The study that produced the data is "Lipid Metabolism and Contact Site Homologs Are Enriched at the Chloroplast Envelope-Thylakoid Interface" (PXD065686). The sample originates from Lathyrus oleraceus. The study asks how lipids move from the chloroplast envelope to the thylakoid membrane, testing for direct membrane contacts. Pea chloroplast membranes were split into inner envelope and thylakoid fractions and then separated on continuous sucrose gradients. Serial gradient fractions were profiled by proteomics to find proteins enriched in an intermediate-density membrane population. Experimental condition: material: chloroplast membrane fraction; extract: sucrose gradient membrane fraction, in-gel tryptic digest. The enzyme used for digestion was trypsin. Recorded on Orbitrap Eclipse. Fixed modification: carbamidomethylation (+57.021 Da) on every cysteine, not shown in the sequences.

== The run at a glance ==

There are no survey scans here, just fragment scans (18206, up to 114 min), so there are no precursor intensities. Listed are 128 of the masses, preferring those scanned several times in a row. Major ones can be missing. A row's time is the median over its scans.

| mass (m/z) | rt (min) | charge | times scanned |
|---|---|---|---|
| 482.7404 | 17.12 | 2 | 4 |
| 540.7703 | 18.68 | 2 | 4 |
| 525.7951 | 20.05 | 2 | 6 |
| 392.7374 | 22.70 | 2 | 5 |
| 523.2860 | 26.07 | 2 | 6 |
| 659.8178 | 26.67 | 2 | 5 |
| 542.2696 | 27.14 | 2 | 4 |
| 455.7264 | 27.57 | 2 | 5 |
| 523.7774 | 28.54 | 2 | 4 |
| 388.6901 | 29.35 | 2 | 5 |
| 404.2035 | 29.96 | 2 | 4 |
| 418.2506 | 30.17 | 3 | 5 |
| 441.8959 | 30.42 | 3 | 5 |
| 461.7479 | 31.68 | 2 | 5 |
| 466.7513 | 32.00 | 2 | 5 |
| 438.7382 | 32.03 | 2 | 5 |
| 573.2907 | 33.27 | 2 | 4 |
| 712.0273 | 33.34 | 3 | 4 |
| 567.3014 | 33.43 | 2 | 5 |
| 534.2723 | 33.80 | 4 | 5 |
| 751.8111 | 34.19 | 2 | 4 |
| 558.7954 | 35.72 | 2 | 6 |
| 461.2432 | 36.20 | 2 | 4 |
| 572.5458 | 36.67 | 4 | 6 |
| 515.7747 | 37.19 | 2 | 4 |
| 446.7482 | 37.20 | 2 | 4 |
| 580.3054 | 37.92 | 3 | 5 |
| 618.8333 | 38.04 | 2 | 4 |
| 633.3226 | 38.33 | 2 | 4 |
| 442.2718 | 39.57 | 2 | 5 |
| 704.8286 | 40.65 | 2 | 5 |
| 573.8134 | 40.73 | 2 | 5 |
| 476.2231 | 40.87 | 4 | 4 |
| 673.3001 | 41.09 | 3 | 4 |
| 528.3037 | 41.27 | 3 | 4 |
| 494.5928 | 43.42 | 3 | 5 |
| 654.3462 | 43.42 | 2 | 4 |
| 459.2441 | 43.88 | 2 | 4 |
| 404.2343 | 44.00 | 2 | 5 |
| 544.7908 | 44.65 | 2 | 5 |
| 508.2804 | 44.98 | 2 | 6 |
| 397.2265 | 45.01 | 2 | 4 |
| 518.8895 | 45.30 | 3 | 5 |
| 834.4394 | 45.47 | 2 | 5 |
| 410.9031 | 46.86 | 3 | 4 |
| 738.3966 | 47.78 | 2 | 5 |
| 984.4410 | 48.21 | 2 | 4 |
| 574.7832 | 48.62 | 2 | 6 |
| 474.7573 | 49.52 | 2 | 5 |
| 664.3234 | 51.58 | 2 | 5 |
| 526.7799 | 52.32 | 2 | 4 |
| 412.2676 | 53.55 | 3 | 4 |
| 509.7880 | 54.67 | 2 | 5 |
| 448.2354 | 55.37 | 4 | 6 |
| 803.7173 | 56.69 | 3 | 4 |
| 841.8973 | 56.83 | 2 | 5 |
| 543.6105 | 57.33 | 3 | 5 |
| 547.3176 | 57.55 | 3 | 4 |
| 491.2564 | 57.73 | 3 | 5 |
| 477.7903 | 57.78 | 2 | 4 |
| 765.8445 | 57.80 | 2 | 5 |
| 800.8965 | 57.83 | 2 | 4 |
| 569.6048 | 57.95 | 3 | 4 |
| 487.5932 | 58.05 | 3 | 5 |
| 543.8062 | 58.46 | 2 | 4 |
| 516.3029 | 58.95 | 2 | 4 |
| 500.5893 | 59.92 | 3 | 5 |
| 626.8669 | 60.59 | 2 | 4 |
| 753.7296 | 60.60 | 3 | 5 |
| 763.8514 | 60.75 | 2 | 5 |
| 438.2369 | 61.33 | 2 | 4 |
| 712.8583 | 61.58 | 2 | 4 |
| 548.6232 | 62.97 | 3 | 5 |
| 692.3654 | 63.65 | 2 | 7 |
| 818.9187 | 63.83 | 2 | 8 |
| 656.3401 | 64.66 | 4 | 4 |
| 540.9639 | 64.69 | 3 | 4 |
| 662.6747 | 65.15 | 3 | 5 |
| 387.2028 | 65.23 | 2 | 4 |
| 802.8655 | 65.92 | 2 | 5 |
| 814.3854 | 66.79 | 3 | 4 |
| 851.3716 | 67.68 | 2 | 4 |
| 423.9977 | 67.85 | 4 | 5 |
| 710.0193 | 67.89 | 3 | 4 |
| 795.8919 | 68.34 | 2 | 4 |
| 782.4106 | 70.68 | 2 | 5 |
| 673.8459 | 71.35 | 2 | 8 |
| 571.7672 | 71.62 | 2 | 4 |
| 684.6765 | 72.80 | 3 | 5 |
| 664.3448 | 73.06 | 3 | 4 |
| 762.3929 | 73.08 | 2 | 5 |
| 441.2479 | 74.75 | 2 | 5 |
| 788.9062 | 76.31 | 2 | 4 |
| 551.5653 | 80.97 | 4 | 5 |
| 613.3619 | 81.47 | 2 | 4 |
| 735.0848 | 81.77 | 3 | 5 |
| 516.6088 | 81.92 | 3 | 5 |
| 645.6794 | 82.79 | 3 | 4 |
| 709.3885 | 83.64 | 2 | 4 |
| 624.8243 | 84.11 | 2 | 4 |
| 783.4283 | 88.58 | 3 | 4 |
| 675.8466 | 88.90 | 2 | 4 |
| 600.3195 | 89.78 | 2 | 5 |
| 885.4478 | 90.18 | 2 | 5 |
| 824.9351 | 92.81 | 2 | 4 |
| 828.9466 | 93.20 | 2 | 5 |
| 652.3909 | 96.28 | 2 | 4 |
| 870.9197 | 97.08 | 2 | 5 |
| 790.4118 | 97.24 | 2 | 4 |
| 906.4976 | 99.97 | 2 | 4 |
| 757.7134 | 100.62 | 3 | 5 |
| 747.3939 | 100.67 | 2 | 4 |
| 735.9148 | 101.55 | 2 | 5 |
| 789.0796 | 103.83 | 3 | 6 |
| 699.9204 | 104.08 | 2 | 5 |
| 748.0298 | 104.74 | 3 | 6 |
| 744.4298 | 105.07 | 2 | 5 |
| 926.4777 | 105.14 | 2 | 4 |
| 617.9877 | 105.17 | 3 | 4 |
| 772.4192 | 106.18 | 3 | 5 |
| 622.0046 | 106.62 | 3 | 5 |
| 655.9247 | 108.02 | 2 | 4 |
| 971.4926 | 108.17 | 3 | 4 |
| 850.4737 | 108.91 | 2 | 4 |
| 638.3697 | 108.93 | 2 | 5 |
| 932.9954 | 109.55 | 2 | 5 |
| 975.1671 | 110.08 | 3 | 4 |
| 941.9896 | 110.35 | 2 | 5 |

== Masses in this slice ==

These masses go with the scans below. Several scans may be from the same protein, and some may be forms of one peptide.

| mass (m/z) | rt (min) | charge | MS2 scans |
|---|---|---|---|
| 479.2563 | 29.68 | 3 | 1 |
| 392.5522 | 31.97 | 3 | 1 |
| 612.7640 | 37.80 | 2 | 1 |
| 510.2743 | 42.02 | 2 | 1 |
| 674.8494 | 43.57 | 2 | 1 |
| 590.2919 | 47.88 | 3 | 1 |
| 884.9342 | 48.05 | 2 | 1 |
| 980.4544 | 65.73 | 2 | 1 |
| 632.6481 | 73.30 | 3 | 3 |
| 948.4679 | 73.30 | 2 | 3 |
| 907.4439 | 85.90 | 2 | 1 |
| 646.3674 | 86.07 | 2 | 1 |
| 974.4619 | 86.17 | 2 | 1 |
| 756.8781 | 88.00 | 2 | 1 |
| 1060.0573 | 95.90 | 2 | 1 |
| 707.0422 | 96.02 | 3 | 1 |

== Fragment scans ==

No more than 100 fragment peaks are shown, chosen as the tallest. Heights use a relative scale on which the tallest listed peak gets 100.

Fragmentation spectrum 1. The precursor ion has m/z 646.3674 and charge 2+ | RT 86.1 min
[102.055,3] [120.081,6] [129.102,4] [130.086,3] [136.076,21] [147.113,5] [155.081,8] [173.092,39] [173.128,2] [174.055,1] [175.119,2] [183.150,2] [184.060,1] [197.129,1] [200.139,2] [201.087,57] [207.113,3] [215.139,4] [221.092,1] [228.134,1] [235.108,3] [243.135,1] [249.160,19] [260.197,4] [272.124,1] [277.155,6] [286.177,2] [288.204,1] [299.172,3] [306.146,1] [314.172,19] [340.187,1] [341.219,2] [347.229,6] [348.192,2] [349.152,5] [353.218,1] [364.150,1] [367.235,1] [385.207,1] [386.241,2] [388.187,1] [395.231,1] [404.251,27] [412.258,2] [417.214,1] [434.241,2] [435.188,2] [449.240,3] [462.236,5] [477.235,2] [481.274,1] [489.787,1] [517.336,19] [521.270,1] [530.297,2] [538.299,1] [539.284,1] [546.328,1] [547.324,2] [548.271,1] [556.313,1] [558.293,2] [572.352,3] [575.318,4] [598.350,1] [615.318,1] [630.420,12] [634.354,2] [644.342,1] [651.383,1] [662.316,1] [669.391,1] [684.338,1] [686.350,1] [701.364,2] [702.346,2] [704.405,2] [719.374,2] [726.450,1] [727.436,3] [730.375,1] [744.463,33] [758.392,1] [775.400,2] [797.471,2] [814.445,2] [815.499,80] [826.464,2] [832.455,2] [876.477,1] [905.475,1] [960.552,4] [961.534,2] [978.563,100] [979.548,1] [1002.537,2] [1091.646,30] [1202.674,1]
Peak labels: Imm-E 102.055, y1-18 129.102, y1-17 130.086, Imm-Y 136.076, y1 147.113, a2 173.092, int. NL-28 200.139, b2 201.087, int. YA-28 207.113, int. EI-28 215.139, int. NL 228.134, int. YA 235.108, int. EI 243.135, int. IY-28 249.160, y2 260.197, int. IY 277.155, a3 286.177, int. ANL 299.172, b3 314.172, int. NLL 341.219, y3 347.229, int. IYA 348.192, int. YAN 349.152, y4-18 386.241, y4 404.251, int. ANLL 412.258, a4 449.240, int. IYAN 462.236, b4 477.235, y9-17^2+ 481.274, y9^2+ 489.787, y5 517.336, y10^2+ 546.328, b5 548.271, y6 630.420, b6 662.316, y7-18 726.450, y7-17 727.436, y7 744.463, b7 775.400, y8 815.499, y9-18 960.552, y9-17 961.534, y9 978.563, y10 1091.646, y11-18 1202.674
First choice: AEIYANLLGSLK [99%]
Protein: Large ribosomal subunit protein uL10c (KIW84_040229, A0A9D4X4R9)

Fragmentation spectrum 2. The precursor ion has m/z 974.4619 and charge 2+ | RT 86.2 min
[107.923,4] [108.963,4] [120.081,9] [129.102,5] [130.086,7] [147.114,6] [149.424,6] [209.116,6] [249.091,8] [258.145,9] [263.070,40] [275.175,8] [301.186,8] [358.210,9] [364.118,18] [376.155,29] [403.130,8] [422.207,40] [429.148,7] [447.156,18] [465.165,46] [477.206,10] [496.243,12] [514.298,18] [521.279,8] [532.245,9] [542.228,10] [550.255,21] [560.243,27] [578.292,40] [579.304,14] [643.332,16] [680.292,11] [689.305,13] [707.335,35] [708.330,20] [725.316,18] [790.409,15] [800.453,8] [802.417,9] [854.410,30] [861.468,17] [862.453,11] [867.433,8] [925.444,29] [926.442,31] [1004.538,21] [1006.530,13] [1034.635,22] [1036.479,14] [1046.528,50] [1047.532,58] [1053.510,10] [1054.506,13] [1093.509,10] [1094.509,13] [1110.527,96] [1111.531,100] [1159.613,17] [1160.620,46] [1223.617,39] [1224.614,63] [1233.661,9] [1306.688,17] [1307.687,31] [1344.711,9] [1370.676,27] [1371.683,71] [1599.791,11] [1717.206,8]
Peak labels: Imm-F 120.081, y1-18 129.102, y1-17 130.086, y1 147.114, y2-17 258.145, y2 275.175, y3-64 358.210, int. TM(ox)D 364.118, int. M(ox)DL 376.155, y3 422.207, b4-18 447.156, b4 465.165, y5-64 514.298, y4 521.279, b5-18 560.243, y5 578.292, y6 707.335, b6 725.316, y7-64 790.409, y7 854.410, y8 925.444, y8 M+1 926.442, y9-17 1036.479, y10-64 1046.528, y10-64 M+1 1047.532, y9 1053.510, y10-17 1093.509, b10 1094.509, y10 1110.527, y10 M+1 1111.531, y11-64 1159.613, y11 1223.617, y12-64 1306.688, y12 1370.676
First choice: TTM(ox)DLFLGQAFEGVM(ox)QK [99%]
Protein: NAD(P)H dehydrogenase subunit CRR3, chloroplastic (KIW84_061244, A0A9D4W570)

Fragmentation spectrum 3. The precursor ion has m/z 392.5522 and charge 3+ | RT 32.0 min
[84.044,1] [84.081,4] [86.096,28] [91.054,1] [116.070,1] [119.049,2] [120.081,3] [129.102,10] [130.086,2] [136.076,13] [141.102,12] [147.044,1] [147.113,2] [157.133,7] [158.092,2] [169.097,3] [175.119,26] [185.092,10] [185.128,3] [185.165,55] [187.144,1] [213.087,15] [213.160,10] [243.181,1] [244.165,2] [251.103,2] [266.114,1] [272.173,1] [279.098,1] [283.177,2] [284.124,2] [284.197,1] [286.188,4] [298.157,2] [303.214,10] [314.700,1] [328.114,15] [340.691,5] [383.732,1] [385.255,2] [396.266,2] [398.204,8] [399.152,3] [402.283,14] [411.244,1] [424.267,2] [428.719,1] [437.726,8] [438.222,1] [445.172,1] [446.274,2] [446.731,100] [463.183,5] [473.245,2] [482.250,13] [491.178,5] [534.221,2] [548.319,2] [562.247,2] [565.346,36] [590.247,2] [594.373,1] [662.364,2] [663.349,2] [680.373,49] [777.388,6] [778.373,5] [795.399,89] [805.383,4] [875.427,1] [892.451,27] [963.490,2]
Peak labels: Imm-K-17 84.081, Imm-L/I 86.096, Imm-Y 136.076, int. AP-28 141.102, int. IA-28 157.133, y1-17 158.092, int. AP 169.097, y1 175.119, int. PD-28 185.092, int. IA 185.128, a2 185.165, int. PD 213.087, b2 213.160, int. DY-28 251.103, int. DY 279.098, y4^2+ 283.177, int. APD 284.124, b3 284.197, y2-17 286.188, y7^3+ 298.157, y2 303.214, int. PDD 328.114, y5^2+ 340.691, y3-17 385.255, y6^2+ 398.204, int. APDD 399.152, y3 402.283, y7-18^2+ 437.726, y7-17^2+ 438.222, y7^2+ 446.731, y8-18^2+ 473.245, y8^2+ 482.250, int. PDDY 491.178, y4-17 548.319, y4 565.346, int. PDDYV 590.247, y5-18 662.364, y5-17 663.349, y5 680.373, y6-18 777.388, y6-17 778.373, y6 795.399, y7-17 875.427, y7 892.451, y8 963.490
First choice: VIAPDDYVKR [99%]
Protein: peptidylprolyl isomerase (KIW84_046351, A0A9D4XLM0)

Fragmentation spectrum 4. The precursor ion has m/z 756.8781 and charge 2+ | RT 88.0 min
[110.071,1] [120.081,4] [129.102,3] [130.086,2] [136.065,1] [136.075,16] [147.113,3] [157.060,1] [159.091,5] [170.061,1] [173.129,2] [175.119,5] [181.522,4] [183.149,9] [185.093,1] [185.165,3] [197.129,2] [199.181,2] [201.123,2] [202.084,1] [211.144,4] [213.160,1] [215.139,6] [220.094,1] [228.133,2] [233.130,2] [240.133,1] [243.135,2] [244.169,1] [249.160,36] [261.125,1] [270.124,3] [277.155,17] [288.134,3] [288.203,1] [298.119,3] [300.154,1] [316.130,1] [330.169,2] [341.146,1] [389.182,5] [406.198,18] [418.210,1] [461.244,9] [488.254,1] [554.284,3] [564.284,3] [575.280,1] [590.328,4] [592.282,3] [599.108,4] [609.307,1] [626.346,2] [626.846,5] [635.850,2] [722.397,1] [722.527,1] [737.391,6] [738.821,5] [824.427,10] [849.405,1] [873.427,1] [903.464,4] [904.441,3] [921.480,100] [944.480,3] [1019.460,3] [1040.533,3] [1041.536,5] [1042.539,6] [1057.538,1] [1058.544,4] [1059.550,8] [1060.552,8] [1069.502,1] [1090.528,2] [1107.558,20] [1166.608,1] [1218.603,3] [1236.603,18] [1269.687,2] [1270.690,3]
Peak labels: Imm-F 120.081, Imm-Y 136.075, Imm-W 159.091, y1 175.119, int. PS 185.093, int. TL-18 197.129, int. SN 202.084, int. TL 215.139, int. IE 243.135, a2 249.160, b2 277.155, int. EW-28 288.134, y2 288.203, int. EW-18 298.119, int. EW 316.130, b3 406.198, y8^2+ 461.244, y9^2+ 554.284, a4 564.284, y5 590.328, b4 592.282, y6 737.391, y7 824.427, y8-18 903.464, y8 921.480, y9-17 1090.528, y9 1107.558, y10 1236.603
First choice: YIEWPSFSNTLR [99%]
Protein: Uncharacterized protein (KIW84_011554, A0A9D5BF98)

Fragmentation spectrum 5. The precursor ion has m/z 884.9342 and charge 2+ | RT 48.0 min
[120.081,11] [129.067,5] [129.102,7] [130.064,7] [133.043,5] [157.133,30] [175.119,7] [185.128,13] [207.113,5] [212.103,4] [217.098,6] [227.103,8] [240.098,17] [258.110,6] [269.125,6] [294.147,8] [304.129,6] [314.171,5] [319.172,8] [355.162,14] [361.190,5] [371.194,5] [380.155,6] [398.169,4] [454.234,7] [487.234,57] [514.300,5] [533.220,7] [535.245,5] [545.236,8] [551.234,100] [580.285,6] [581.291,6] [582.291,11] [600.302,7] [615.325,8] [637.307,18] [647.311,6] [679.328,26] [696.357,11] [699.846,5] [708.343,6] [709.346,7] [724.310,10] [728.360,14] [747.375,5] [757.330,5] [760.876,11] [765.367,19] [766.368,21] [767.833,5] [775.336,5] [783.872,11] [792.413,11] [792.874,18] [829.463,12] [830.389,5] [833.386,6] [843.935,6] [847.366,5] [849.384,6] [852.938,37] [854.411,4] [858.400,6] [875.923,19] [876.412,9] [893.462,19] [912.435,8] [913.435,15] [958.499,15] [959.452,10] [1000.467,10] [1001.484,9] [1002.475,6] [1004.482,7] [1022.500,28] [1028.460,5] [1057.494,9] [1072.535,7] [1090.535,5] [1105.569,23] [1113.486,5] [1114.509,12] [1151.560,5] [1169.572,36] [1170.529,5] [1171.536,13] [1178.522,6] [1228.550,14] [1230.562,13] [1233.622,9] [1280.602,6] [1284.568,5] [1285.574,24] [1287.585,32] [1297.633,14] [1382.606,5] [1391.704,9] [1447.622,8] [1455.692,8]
Peak labels: Imm-F 120.081, y1-18 129.102, Imm-C(cam) 133.043, a2 157.133, b2 185.128, y2 294.147, b3 314.171, b4 371.194, b5-18 454.234, y4-64 487.234, y4-18 533.220, y4 551.234, b6-18 582.291, b6 600.302, y5-64 615.325, y5 679.328, y12-64^2+ 696.357, y11^2+ 699.846, y12^2+ 728.360, b7 747.375, y13-64^2+ 760.876, y13-18^2+ 783.872, y6 792.413, y13^2+ 792.874, y7-64 829.463, precursor-64^2+ 852.938, b8-18 858.400, precursor-18^2+ 875.923, b8 876.412, y7 893.462, y8-64 958.499, b9-18 959.452, y8-18 1004.482, y8 1022.500, b10-18 1072.535, b10 1090.535, y9-64 1105.569, y9-18 1151.560, y9 1169.572, y10-17 1280.602, y10 1297.633, y12-64 1391.704, y12 1455.692
First choice: ALEGTQFETLKPCM(ox)K [99%]
Protein: Large ribosomal subunit protein uL10c (KIW84_040229, A0A9D4X4R9)
Apparently also in the isolation window: FSSCGGGGGSFGAGGGFGSR [z=2] - y1 175.119, y3 319.172, y6 580.285, y7 637.307, y8 708.343, y9 765.367, y10 912.435, y14 1170.529, y16 1284.568

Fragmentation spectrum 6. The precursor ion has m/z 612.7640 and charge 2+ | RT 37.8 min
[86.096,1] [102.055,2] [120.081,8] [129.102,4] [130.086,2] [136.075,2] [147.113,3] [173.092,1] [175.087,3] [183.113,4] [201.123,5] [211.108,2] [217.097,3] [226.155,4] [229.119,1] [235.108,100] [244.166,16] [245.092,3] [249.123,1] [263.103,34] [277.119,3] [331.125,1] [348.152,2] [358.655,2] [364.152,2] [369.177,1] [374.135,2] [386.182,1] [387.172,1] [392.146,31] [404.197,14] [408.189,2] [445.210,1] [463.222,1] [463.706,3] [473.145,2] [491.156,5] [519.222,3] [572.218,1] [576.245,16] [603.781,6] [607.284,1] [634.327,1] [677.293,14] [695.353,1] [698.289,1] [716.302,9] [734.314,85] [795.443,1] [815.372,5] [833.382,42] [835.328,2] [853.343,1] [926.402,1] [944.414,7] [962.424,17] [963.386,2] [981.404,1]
Peak labels: Imm-E 102.055, Imm-F 120.081, y1-18 129.102, y1-17 130.086, y1 147.113, int. EV-28 201.123, int. EV-18 211.108, y2-18 226.155, int. EV 229.119, a2 235.108, y2 244.166, b2-18 245.092, int. FE-28 249.123, b2 263.103, int. FE 277.119, int. GTGD 331.125, y7-18^2+ 358.655, a3 364.152, b3-18 374.135, y3-17 387.172, b3 392.146, y3 404.197, y8-18^2+ 408.189, y4 519.222, y5 576.245, y6 677.293, y7-18 716.302, y7 734.314, y8-18 815.372, y8 833.382, y9-18 944.414, y9 962.424
First choice: DFEVGTGDCPK [99%]
Protein: peptidylprolyl isomerase (KIW84_046351, A0A9D4XLM0)

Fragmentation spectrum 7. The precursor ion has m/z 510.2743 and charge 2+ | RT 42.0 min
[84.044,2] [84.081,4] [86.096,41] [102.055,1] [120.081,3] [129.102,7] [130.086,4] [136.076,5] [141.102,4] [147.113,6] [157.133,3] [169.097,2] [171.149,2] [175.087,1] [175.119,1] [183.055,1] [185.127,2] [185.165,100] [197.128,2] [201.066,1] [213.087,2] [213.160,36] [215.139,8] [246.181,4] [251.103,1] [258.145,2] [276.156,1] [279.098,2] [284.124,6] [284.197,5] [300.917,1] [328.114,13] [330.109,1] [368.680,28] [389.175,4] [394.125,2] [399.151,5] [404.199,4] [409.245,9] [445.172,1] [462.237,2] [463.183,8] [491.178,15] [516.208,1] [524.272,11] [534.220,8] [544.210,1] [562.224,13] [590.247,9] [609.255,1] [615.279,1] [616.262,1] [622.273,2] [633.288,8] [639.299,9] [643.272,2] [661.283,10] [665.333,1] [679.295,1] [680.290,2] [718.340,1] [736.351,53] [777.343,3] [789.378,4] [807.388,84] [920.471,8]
Compared with scan 3, the neutral mass is about 156.10 Da lighter. Recurring here: scan 3's b2 and b3. Moved by the same mass: scan 3's y2 to 147.113 (y1 here), y3 to 246.181 (y2 here), y4 to 409.245 (y3 here), y5 to 524.272 (y4 here), y6 to 639.299 (y5 here).
Peak labels: Imm-K-17 84.081, Imm-L/I 86.096, y1-18 129.102, y1-17 130.086, Imm-Y 136.076, int. AP-28 141.102, y1 147.113, int. IA-28 157.133, int. AP 169.097, int. IA 185.127, a2 185.165, int. PD 213.087, b2 213.160, y2 246.181, int. DY-28 251.103, int. DY 279.098, int. APD 284.124, b3 284.197, int. PDD 328.114, y6^2+ 368.680, int. DDY 394.125, int. APDD 399.151, y7^2+ 404.199, y3 409.245, int. PDDY 491.178, y4 524.272, int. PDDYV 590.247, y5-17 622.273, y5 639.299, y6-18 718.340, y6 736.351, y7-18 789.378, y7 807.388, y8 920.471
First choice: VIAPDDYVK [99%]
Protein: peptidylprolyl isomerase (KIW84_046351, A0A9D4XLM0)

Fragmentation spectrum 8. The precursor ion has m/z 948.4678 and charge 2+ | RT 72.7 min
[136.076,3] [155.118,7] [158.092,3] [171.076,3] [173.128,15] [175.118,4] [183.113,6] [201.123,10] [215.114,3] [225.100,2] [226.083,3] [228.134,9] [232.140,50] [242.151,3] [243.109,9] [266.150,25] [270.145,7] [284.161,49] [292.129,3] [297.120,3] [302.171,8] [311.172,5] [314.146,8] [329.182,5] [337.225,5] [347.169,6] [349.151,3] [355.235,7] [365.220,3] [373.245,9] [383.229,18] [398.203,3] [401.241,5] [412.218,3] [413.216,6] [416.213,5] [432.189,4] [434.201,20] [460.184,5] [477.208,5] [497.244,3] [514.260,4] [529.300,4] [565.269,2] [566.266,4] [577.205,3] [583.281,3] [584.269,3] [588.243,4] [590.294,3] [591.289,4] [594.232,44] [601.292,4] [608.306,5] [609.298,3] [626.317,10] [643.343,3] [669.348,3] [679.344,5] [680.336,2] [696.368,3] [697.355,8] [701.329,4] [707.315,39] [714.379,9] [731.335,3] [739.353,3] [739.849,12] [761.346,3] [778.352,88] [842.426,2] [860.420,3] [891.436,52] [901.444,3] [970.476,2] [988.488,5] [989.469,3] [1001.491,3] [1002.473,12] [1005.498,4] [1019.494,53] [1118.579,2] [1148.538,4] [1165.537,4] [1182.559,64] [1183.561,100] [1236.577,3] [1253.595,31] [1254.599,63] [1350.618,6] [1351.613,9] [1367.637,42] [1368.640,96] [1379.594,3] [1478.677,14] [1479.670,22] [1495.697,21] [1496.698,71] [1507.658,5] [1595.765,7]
Peak labels: Imm-Y 136.076, y1-17 158.092, a2 173.128, y1 175.118, b2-18 183.113, b2 201.123, y2-17 215.114, int. VQ 228.134, y2 232.140, int. QI 242.151, int. QN 243.109, b3-18 284.161, int. YQ 292.129, b3 302.171, int. TVQ-18 311.172, int. QNA 314.146, int. TVQ 329.182, y3 347.169, int. NAY 349.151, a4 373.245, b4-18 383.229, b4 401.241, int. VQNA 413.216, int. STVQ 416.213, int. ALCS 432.189, y4 434.201, int. QNAY 477.208, b5 529.300, y5-17 577.205, y5 594.232, b6-17 626.317, b6 643.343, b7-18 696.368, b7-17 697.355, y6 707.315, b7 714.379, y13-18^2+ 739.353, y7 778.352, b8-17 860.420, y8 891.436, y9-18 1001.491, y9-17 1002.473, b9 1005.498, y9 1019.494, b10 1118.579, y10-17 1165.537, y10 1182.559, y11-17 1236.577, y11 1253.595, y12-17 1350.618, y12-17 M+1 1351.613, y12 1367.637, y13-17 1478.677, y13-17 M+1 1479.670, y13 1495.697
First choice: LSTVQNAYQIALCSDGR [99%]
Protein: ABC transporter B member 28 (KIW84_013051, A0A9D5GX69)

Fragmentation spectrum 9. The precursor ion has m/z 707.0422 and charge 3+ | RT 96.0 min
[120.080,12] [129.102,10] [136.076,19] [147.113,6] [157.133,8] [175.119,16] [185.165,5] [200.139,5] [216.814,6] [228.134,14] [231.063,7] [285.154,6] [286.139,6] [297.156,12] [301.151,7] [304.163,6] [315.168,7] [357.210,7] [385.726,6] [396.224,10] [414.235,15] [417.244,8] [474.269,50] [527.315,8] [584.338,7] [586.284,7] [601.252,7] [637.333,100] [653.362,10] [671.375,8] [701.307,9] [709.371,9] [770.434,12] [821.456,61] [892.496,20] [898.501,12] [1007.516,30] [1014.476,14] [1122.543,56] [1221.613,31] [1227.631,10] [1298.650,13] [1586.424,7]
Peak labels: Imm-Y 136.076, y1 175.119, a2 200.139, b2 228.134, int. DD 231.063, int. GVQ 285.154, b3-18 297.156, int. NSV 301.151, y2 304.163, b3 315.168, b4-18 396.224, b4 414.235, y3 417.244, y4 474.269, b5 527.315, y5 637.333, b7-18 653.362, b7 671.375, b8 770.434, y7 821.456, y8 892.496, b9 898.501, y9 1007.516, y10 1122.543, y11 1221.613, b12 1227.631, b13 1298.650
First choice: INSVLSGVQVDDALAYGLER [99%]
Protein: ABC transporter B member 28 (KIW84_013051, A0A9D5GX69)

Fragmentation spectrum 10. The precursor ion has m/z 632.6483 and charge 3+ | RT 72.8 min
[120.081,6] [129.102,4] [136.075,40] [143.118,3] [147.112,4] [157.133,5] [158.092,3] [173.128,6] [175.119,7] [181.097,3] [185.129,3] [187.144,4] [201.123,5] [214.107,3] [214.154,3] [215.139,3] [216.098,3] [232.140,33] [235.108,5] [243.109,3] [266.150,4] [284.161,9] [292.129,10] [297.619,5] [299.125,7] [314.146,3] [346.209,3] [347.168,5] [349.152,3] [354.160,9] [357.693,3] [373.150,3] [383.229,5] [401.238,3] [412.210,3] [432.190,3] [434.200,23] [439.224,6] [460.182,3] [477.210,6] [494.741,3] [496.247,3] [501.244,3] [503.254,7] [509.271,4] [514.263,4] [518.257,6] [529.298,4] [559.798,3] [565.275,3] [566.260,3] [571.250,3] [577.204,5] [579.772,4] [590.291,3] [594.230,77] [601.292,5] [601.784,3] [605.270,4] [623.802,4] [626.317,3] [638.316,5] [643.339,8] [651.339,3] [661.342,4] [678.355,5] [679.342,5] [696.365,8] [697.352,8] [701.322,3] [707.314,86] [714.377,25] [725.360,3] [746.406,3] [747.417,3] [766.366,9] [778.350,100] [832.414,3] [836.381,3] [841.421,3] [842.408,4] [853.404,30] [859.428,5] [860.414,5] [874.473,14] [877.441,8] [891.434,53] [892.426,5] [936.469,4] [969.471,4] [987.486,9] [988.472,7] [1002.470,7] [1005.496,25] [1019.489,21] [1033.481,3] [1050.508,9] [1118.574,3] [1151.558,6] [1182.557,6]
Same neutral mass as scan 8, in a different charge state and at about the same time. The peaks in common include that scan's y3, y4, y5, y6, y7, y8, y9 and y10.
Peak labels: Imm-Y 136.075, int. IA-28 157.133, y1-17 158.092, a2 173.128, y1 175.119, int. IA 185.129, b2 201.123, y2 232.140, int. AY 235.108, int. QN 243.109, b3-18 284.161, int. YQ 292.129, y5^2+ 297.619, int. QNA 314.146, y3 347.168, int. NAY 349.152, y6^2+ 354.160, b4-18 383.229, b4 401.238, int. ALCS 432.190, y4 434.200, int. QNAY 477.210, y9-18^2+ 501.244, b5 529.298, y5-17 577.204, y5 594.230, b6-17 626.317, b6 643.339, b7-18 696.365, b7-17 697.352, y6 707.314, b7 714.377, y7 778.350, b8-18 859.428, b8-17 860.414, b8 877.441, y8 891.434, b9-18 987.486, b9-17 988.472, y9-17 1002.470, b9 1005.496, y9 1019.489, b10 1118.574, y10 1182.557
First choice: LSTVQNAYQIALCSDGR [99%]
Protein: ABC transporter B member 28 (KIW84_013051, A0A9D5GX69)

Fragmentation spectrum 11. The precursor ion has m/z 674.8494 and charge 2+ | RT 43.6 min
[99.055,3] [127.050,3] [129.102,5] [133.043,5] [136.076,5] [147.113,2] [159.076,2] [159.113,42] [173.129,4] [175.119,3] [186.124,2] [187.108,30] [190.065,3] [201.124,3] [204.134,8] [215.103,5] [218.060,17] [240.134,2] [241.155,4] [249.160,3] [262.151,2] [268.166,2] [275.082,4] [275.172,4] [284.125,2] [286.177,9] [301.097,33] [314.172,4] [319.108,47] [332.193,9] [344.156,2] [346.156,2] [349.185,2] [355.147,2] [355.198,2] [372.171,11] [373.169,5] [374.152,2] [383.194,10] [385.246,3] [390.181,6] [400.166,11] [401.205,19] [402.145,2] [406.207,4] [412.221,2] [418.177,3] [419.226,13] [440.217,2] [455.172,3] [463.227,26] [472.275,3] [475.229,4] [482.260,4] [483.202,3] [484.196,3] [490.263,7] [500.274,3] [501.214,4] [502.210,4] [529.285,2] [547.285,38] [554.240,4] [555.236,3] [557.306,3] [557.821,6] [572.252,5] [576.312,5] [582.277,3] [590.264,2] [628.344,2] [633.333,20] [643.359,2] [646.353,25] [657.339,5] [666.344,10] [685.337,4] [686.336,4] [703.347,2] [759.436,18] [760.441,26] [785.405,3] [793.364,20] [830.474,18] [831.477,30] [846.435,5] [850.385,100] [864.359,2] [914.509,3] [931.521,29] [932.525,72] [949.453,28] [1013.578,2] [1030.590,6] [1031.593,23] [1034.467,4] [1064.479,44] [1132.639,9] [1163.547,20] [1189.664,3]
Peak labels: y1-18 129.102, a1 133.043, y1 147.113, y2-18 186.124, y2-17 187.108, a2 190.065, y2 204.134, b2 218.060, int. TAL-18 268.166, y3 275.172, int. TAL 286.177, b3-18 301.097, b3 319.108, y4 332.193, int. VTAL 385.246, a4 390.181, b4-18 400.166, b4 418.177, y5 419.226, y6 490.263, b5-18 501.214, y7 547.285, b6-18 572.252, b6 590.264, y8-18 628.344, y8 646.353, b7-18 685.337, b7 703.347, y9 759.436, y10 830.474, y11 931.521, y12 1030.590
First choice: CGTVTALVGASGAGK [99%]
Protein: ABC transporter B member 28 (KIW84_013051, A0A9D5GX69)

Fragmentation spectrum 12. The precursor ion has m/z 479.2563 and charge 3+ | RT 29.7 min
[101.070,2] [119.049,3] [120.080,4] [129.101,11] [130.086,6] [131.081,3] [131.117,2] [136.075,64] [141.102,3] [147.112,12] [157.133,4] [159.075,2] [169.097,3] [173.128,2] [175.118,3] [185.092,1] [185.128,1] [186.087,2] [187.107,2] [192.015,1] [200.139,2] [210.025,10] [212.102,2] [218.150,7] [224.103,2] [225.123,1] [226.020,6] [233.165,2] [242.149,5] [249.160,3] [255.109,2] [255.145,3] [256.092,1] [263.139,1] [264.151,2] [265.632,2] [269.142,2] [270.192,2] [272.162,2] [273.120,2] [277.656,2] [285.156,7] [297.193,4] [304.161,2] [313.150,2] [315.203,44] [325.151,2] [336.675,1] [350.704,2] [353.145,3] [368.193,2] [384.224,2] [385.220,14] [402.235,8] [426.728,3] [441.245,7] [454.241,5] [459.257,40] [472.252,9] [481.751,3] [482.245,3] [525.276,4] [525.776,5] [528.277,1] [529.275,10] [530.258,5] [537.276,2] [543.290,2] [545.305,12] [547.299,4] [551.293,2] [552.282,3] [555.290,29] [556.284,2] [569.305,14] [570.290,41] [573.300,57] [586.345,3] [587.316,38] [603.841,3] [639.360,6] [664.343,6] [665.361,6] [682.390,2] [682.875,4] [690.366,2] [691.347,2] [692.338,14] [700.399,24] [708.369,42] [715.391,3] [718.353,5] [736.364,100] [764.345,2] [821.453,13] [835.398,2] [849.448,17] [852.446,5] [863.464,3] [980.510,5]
Peak labels: Imm-Q 101.070, y1-18 129.101, y1-17 130.086, Imm-Y 136.075, int. PA-28 141.102, y1 147.112, int. PA 169.097, int. SP 185.092, int. QG 186.087, y2-18 200.139, y2 218.150, int. LQ 242.149, int. QGS-18 255.109, b2 270.192, int. QGS 273.120, y6-18^2+ 285.156, y3-18 297.193, int. GSPA 313.150, y3 315.203, y7^2+ 350.704, b3-17 368.193, y4-18 384.224, b3 385.220, y4 402.235, y5-18 441.245, b4-18 454.241, y5 459.257, b4 472.252, a5 545.305, b10-18^2+ 552.282, b5-18 555.290, y6-18 569.305, y6-17 570.290, b5 573.300, y6 587.316, y7-18 682.390, y7 700.399, a6 708.369, b6-18 718.353, b6 736.364, a7 821.453, b7 849.448, y8 863.464
First choice: RIDSTYLQGSPAK [99%]
Protein: peptidylprolyl isomerase (KIW84_046351, A0A9D4XLM0)

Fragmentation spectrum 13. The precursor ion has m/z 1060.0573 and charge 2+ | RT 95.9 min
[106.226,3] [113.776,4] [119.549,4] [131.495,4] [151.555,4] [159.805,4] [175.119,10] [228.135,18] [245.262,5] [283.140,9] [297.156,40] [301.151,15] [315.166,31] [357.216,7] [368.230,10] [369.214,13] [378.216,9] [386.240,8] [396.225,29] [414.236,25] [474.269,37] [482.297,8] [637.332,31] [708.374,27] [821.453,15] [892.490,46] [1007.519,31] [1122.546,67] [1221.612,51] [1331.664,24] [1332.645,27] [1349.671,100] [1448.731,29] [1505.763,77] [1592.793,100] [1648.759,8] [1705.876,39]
Same neutral mass as scan 9, in a different charge state and at about the same time. Shared peaks include scan 9's y1, y4, y5, y7, y8, y9, y10 and y11.
Peak labels: y1 175.119, b2 228.135, int. NSV-18 283.140, b3-18 297.156, int. NSV 301.151, b3 315.166, int. VLSG 357.216, a4 386.240, b4-18 396.225, b4 414.236, y4 474.269, y5 637.332, y6 708.374, y7 821.453, y8 892.490, y9 1007.519, y10 1122.546, y11 1221.612, y12-18 1331.664, y12-17 1332.645, y12 1349.671, y13 1448.731, y14 1505.763, y15 1592.793, y16 1705.876
First choice: INSVLSGVQVDDALAYGLER [99%]
Protein: ABC transporter B member 28 (KIW84_013051, A0A9D5GX69)

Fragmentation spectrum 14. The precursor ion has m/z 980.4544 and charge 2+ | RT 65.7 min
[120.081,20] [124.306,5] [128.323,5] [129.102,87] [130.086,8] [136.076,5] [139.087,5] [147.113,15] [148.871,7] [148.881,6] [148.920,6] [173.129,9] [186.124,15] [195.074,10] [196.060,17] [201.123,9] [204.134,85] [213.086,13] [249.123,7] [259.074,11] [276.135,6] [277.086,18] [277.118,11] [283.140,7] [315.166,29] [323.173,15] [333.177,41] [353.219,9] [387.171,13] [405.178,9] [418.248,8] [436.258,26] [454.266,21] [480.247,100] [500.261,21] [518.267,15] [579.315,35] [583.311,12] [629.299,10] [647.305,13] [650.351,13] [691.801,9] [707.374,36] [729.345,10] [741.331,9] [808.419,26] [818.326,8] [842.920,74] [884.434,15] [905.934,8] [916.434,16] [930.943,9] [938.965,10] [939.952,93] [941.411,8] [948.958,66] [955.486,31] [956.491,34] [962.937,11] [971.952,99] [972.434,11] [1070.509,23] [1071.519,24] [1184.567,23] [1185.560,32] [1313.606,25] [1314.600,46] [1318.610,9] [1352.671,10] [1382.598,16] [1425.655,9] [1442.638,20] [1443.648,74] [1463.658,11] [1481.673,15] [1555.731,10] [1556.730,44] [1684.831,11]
Peak labels: Imm-F 120.081, y1-18 129.102, y1-17 130.086, y1 147.113, y2-18 186.124, y2 204.134, b2-64 213.086, int. FT 249.123, b2-18 259.074, b2 277.086, int. FE 277.118, y3-18 315.166, y3 333.177, b3-18 387.171, b3 405.178, b4-64 454.266, y4 480.247, b4-18 500.261, b4 518.267, y5 579.315, b5-64 583.311, b5-18 629.299, b5 647.305, y6 650.351, y7 707.374, y8 808.419, y9 955.486, y9 M+1 956.491, precursor-17^2+ 971.952, y10 1070.509, y10 M+1 1071.519, y11 1184.567, y11 M+1 1185.560, y12 1313.606, y13 1442.638, y14 1555.731
First choice: EM(ox)KLEENDFTGAVFEGK [99%]
Protein: Large ribosomal subunit protein uL10c (KIW84_040229, A0A9D4X4R9)

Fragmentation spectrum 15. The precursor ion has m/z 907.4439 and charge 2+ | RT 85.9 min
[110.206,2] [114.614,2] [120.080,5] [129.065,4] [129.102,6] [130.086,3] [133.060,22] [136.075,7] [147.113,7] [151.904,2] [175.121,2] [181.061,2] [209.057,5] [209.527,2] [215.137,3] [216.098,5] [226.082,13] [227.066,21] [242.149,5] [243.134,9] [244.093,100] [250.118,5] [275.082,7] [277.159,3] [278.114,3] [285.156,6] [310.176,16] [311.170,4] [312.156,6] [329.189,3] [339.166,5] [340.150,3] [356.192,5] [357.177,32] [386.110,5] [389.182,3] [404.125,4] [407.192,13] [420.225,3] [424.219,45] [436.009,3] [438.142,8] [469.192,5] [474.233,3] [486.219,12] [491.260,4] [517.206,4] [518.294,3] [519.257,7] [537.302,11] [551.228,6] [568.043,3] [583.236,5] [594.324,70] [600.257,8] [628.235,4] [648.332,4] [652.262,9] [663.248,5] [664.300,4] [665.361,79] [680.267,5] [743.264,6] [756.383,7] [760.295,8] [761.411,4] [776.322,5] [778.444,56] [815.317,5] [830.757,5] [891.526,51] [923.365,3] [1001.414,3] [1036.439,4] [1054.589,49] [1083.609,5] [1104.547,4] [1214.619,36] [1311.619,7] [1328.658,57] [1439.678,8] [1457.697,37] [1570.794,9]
Peak labels: int. AG 129.065, y1-18 129.102, y1-17 130.086, Imm-Y 136.075, y1 147.113, int. LE-28 215.137, a2 216.098, b2-18 226.082, b2-17 227.066, int. QL 242.149, int. LE 243.134, b2 244.093, int. NY-28 250.118, int. NC 275.082, int. NY 278.114, int. GIN 285.156, y2 310.176, b3-18 339.166, b3-17 340.150, int. AGIN 356.192, b3 357.177, int. ENC-18 386.110, int. ENC 404.125, y3-17 407.192, y3 424.219, int. NCY 438.142, b4-17 469.192, b4 486.219, int. LENC 517.206, y4 537.302, int. NCYL 551.228, b5-17 583.236, y5 594.324, b5 600.257, y6-17 648.332, y6 665.361, b6-17 743.264, b6 760.295, y7-17 761.411, y7 778.444, y8 891.526, b8 1036.439, y9 1054.589, y10 1214.619, y11 1328.658, y12 1457.697, y13 1570.794
First choice: DQLENCYLLAGINYK [99%]
Protein: Large ribosomal subunit protein uL10c (KIW84_040229, A0A9D4X4R9)

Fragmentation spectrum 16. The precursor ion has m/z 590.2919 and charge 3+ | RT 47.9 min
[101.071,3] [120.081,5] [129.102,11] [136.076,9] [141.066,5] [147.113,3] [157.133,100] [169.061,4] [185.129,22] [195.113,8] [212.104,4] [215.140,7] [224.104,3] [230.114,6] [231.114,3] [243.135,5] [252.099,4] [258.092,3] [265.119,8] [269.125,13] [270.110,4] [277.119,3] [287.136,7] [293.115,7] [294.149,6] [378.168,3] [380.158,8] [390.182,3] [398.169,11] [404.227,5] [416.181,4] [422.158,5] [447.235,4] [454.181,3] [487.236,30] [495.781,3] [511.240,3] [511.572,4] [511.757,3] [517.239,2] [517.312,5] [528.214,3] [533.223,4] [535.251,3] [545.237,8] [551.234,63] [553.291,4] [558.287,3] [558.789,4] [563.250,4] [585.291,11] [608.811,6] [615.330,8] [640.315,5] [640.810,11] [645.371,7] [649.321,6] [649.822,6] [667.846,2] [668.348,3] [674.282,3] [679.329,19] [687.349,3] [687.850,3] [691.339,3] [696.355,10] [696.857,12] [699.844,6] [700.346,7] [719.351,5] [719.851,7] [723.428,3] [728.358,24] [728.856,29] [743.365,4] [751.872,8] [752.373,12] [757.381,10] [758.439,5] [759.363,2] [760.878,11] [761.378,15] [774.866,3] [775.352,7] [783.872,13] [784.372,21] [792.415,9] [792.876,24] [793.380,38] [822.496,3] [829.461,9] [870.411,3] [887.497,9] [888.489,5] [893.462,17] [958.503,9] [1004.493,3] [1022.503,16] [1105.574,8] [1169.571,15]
Same neutral mass as scan 5, in a different charge state and at about the same time. Shared peaks include that scan's y5, y6, y7, y8, y9, y11^2+, y12^2+ and y13^2+.
Peak labels: Imm-Q 101.071, Imm-F 120.081, y1-18 129.102, y1 147.113, a2 157.133, b2 185.129, int. TQ-18 212.104, int. TL 215.140, int. TQ 230.114, int. LE 243.135, int. PC 258.092, int. GTQ-18 269.125, y2-17 277.119, int. GTQ 287.136, y2 294.149, int. FET 378.168, y3-64 390.182, int. EGTQ 416.181, y7^2+ 447.235, y3 454.181, y4-64 487.236, y8^2+ 511.757, y4-18 533.223, y4 551.234, y9-64^2+ 553.291, y9^2+ 585.291, y5-64 615.330, y10-18^2+ 640.315, y10-17^2+ 640.810, y10^2+ 649.321, y10^2+ M+1 649.822, y11-64^2+ 667.846, y11-64^2+ M+1 668.348, y5 679.329, y12-64^2+ 696.355, y12-64^2+ M+1 696.857, y11^2+ 699.844, y11^2+ M+1 700.346, y12-18^2+ 719.351, y12-18^2+ M+1 719.851, y12^2+ 728.358, y12^2+ M+1 728.856, y13-64^2+ 760.878, y13-64^2+ M+1 761.378, y13-18^2+ 783.872, y13-18^2+ M+1 784.372, y6 792.415, y13^2+ 792.876, y13^2+ M+1 793.380, y7-64 829.461, y7 893.462, y8-64 958.503, y8-18 1004.493, y8 1022.503, y9-64 1105.574, y9 1169.571
First choice: ALEGTQFETLKPCM(ox)K [99%]
Protein: Large ribosomal subunit protein uL10c (KIW84_040229, A0A9D4X4R9)

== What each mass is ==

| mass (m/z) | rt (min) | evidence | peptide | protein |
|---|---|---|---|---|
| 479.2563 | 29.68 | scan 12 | RIDSTYLQGSPAK | peptidylprolyl isomerase (A0A9D4XLM0) |
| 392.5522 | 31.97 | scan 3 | VIAPDDYVKR | peptidylprolyl isomerase (A0A9D4XLM0) |
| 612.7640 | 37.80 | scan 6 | DFEVGTGDCPK | peptidylprolyl isomerase (A0A9D4XLM0) |
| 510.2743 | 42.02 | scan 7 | VIAPDDYVK | peptidylprolyl isomerase (A0A9D4XLM0) |
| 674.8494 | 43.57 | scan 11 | CGTVTALVGASGAGK | ABC transporter B member 28 (A0A9D5GX69) |
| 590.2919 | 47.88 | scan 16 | ALEGTQFETLKPCM(ox)K | Large ribosomal subunit protein uL10c (A0A9D4X4R9) |
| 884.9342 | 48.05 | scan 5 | ALEGTQFETLKPCM(ox)K | Large ribosomal subunit protein uL10c (A0A9D4X4R9) |
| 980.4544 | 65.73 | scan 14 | EM(ox)KLEENDFTGAVFEGK | Large ribosomal subunit protein uL10c (A0A9D4X4R9) |
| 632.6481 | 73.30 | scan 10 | LSTVQNAYQIALCSDGR | ABC transporter B member 28 (A0A9D5GX69) |
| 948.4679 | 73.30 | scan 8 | LSTVQNAYQIALCSDGR | ABC transporter B member 28 (A0A9D5GX69) |
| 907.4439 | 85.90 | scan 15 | DQLENCYLLAGINYK | Large ribosomal subunit protein uL10c (A0A9D4X4R9) |
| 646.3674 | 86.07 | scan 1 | AEIYANLLGSLK | Large ribosomal subunit protein uL10c (A0A9D4X4R9) |
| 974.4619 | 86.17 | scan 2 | TTM(ox)DLFLGQAFEGVM(ox)QK | NAD(P)H dehydrogenase subunit CRR3, chloroplastic (A0A9D4W570) |
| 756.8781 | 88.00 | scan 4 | YIEWPSFSNTLR | Uncharacterized protein (A0A9D5BF98) |
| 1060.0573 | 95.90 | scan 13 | INSVLSGVQVDDALAYGLER | ABC transporter B member 28 (A0A9D5GX69) |
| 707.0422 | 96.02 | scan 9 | INSVLSGVQVDDALAYGLER | ABC transporter B member 28 (A0A9D5GX69) |

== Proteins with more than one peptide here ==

- Scans 1, 5, 14, 15 and 16: 4 peptides of Large ribosomal subunit protein uL10c (KIW84_040229, A0A9D4X4R9). These scans cover residues 69-83, 114-128, 154-170 and 187-198 of its 235 residues.
- Scans 3, 6, 7 and 12: 4 peptides of peptidylprolyl isomerase (KIW84_046351, A0A9D4XLM0). These scans cover residues 122-131, 139-149 and 167-179 of its 254 residues.
- Scans 8, 9, 10, 11 and 13: 3 peptides of ABC transporter B member 28 (KIW84_013051, A0A9D5GX69). These scans cover residues 403-422, 499-513 and 671-687 of its 716 residues.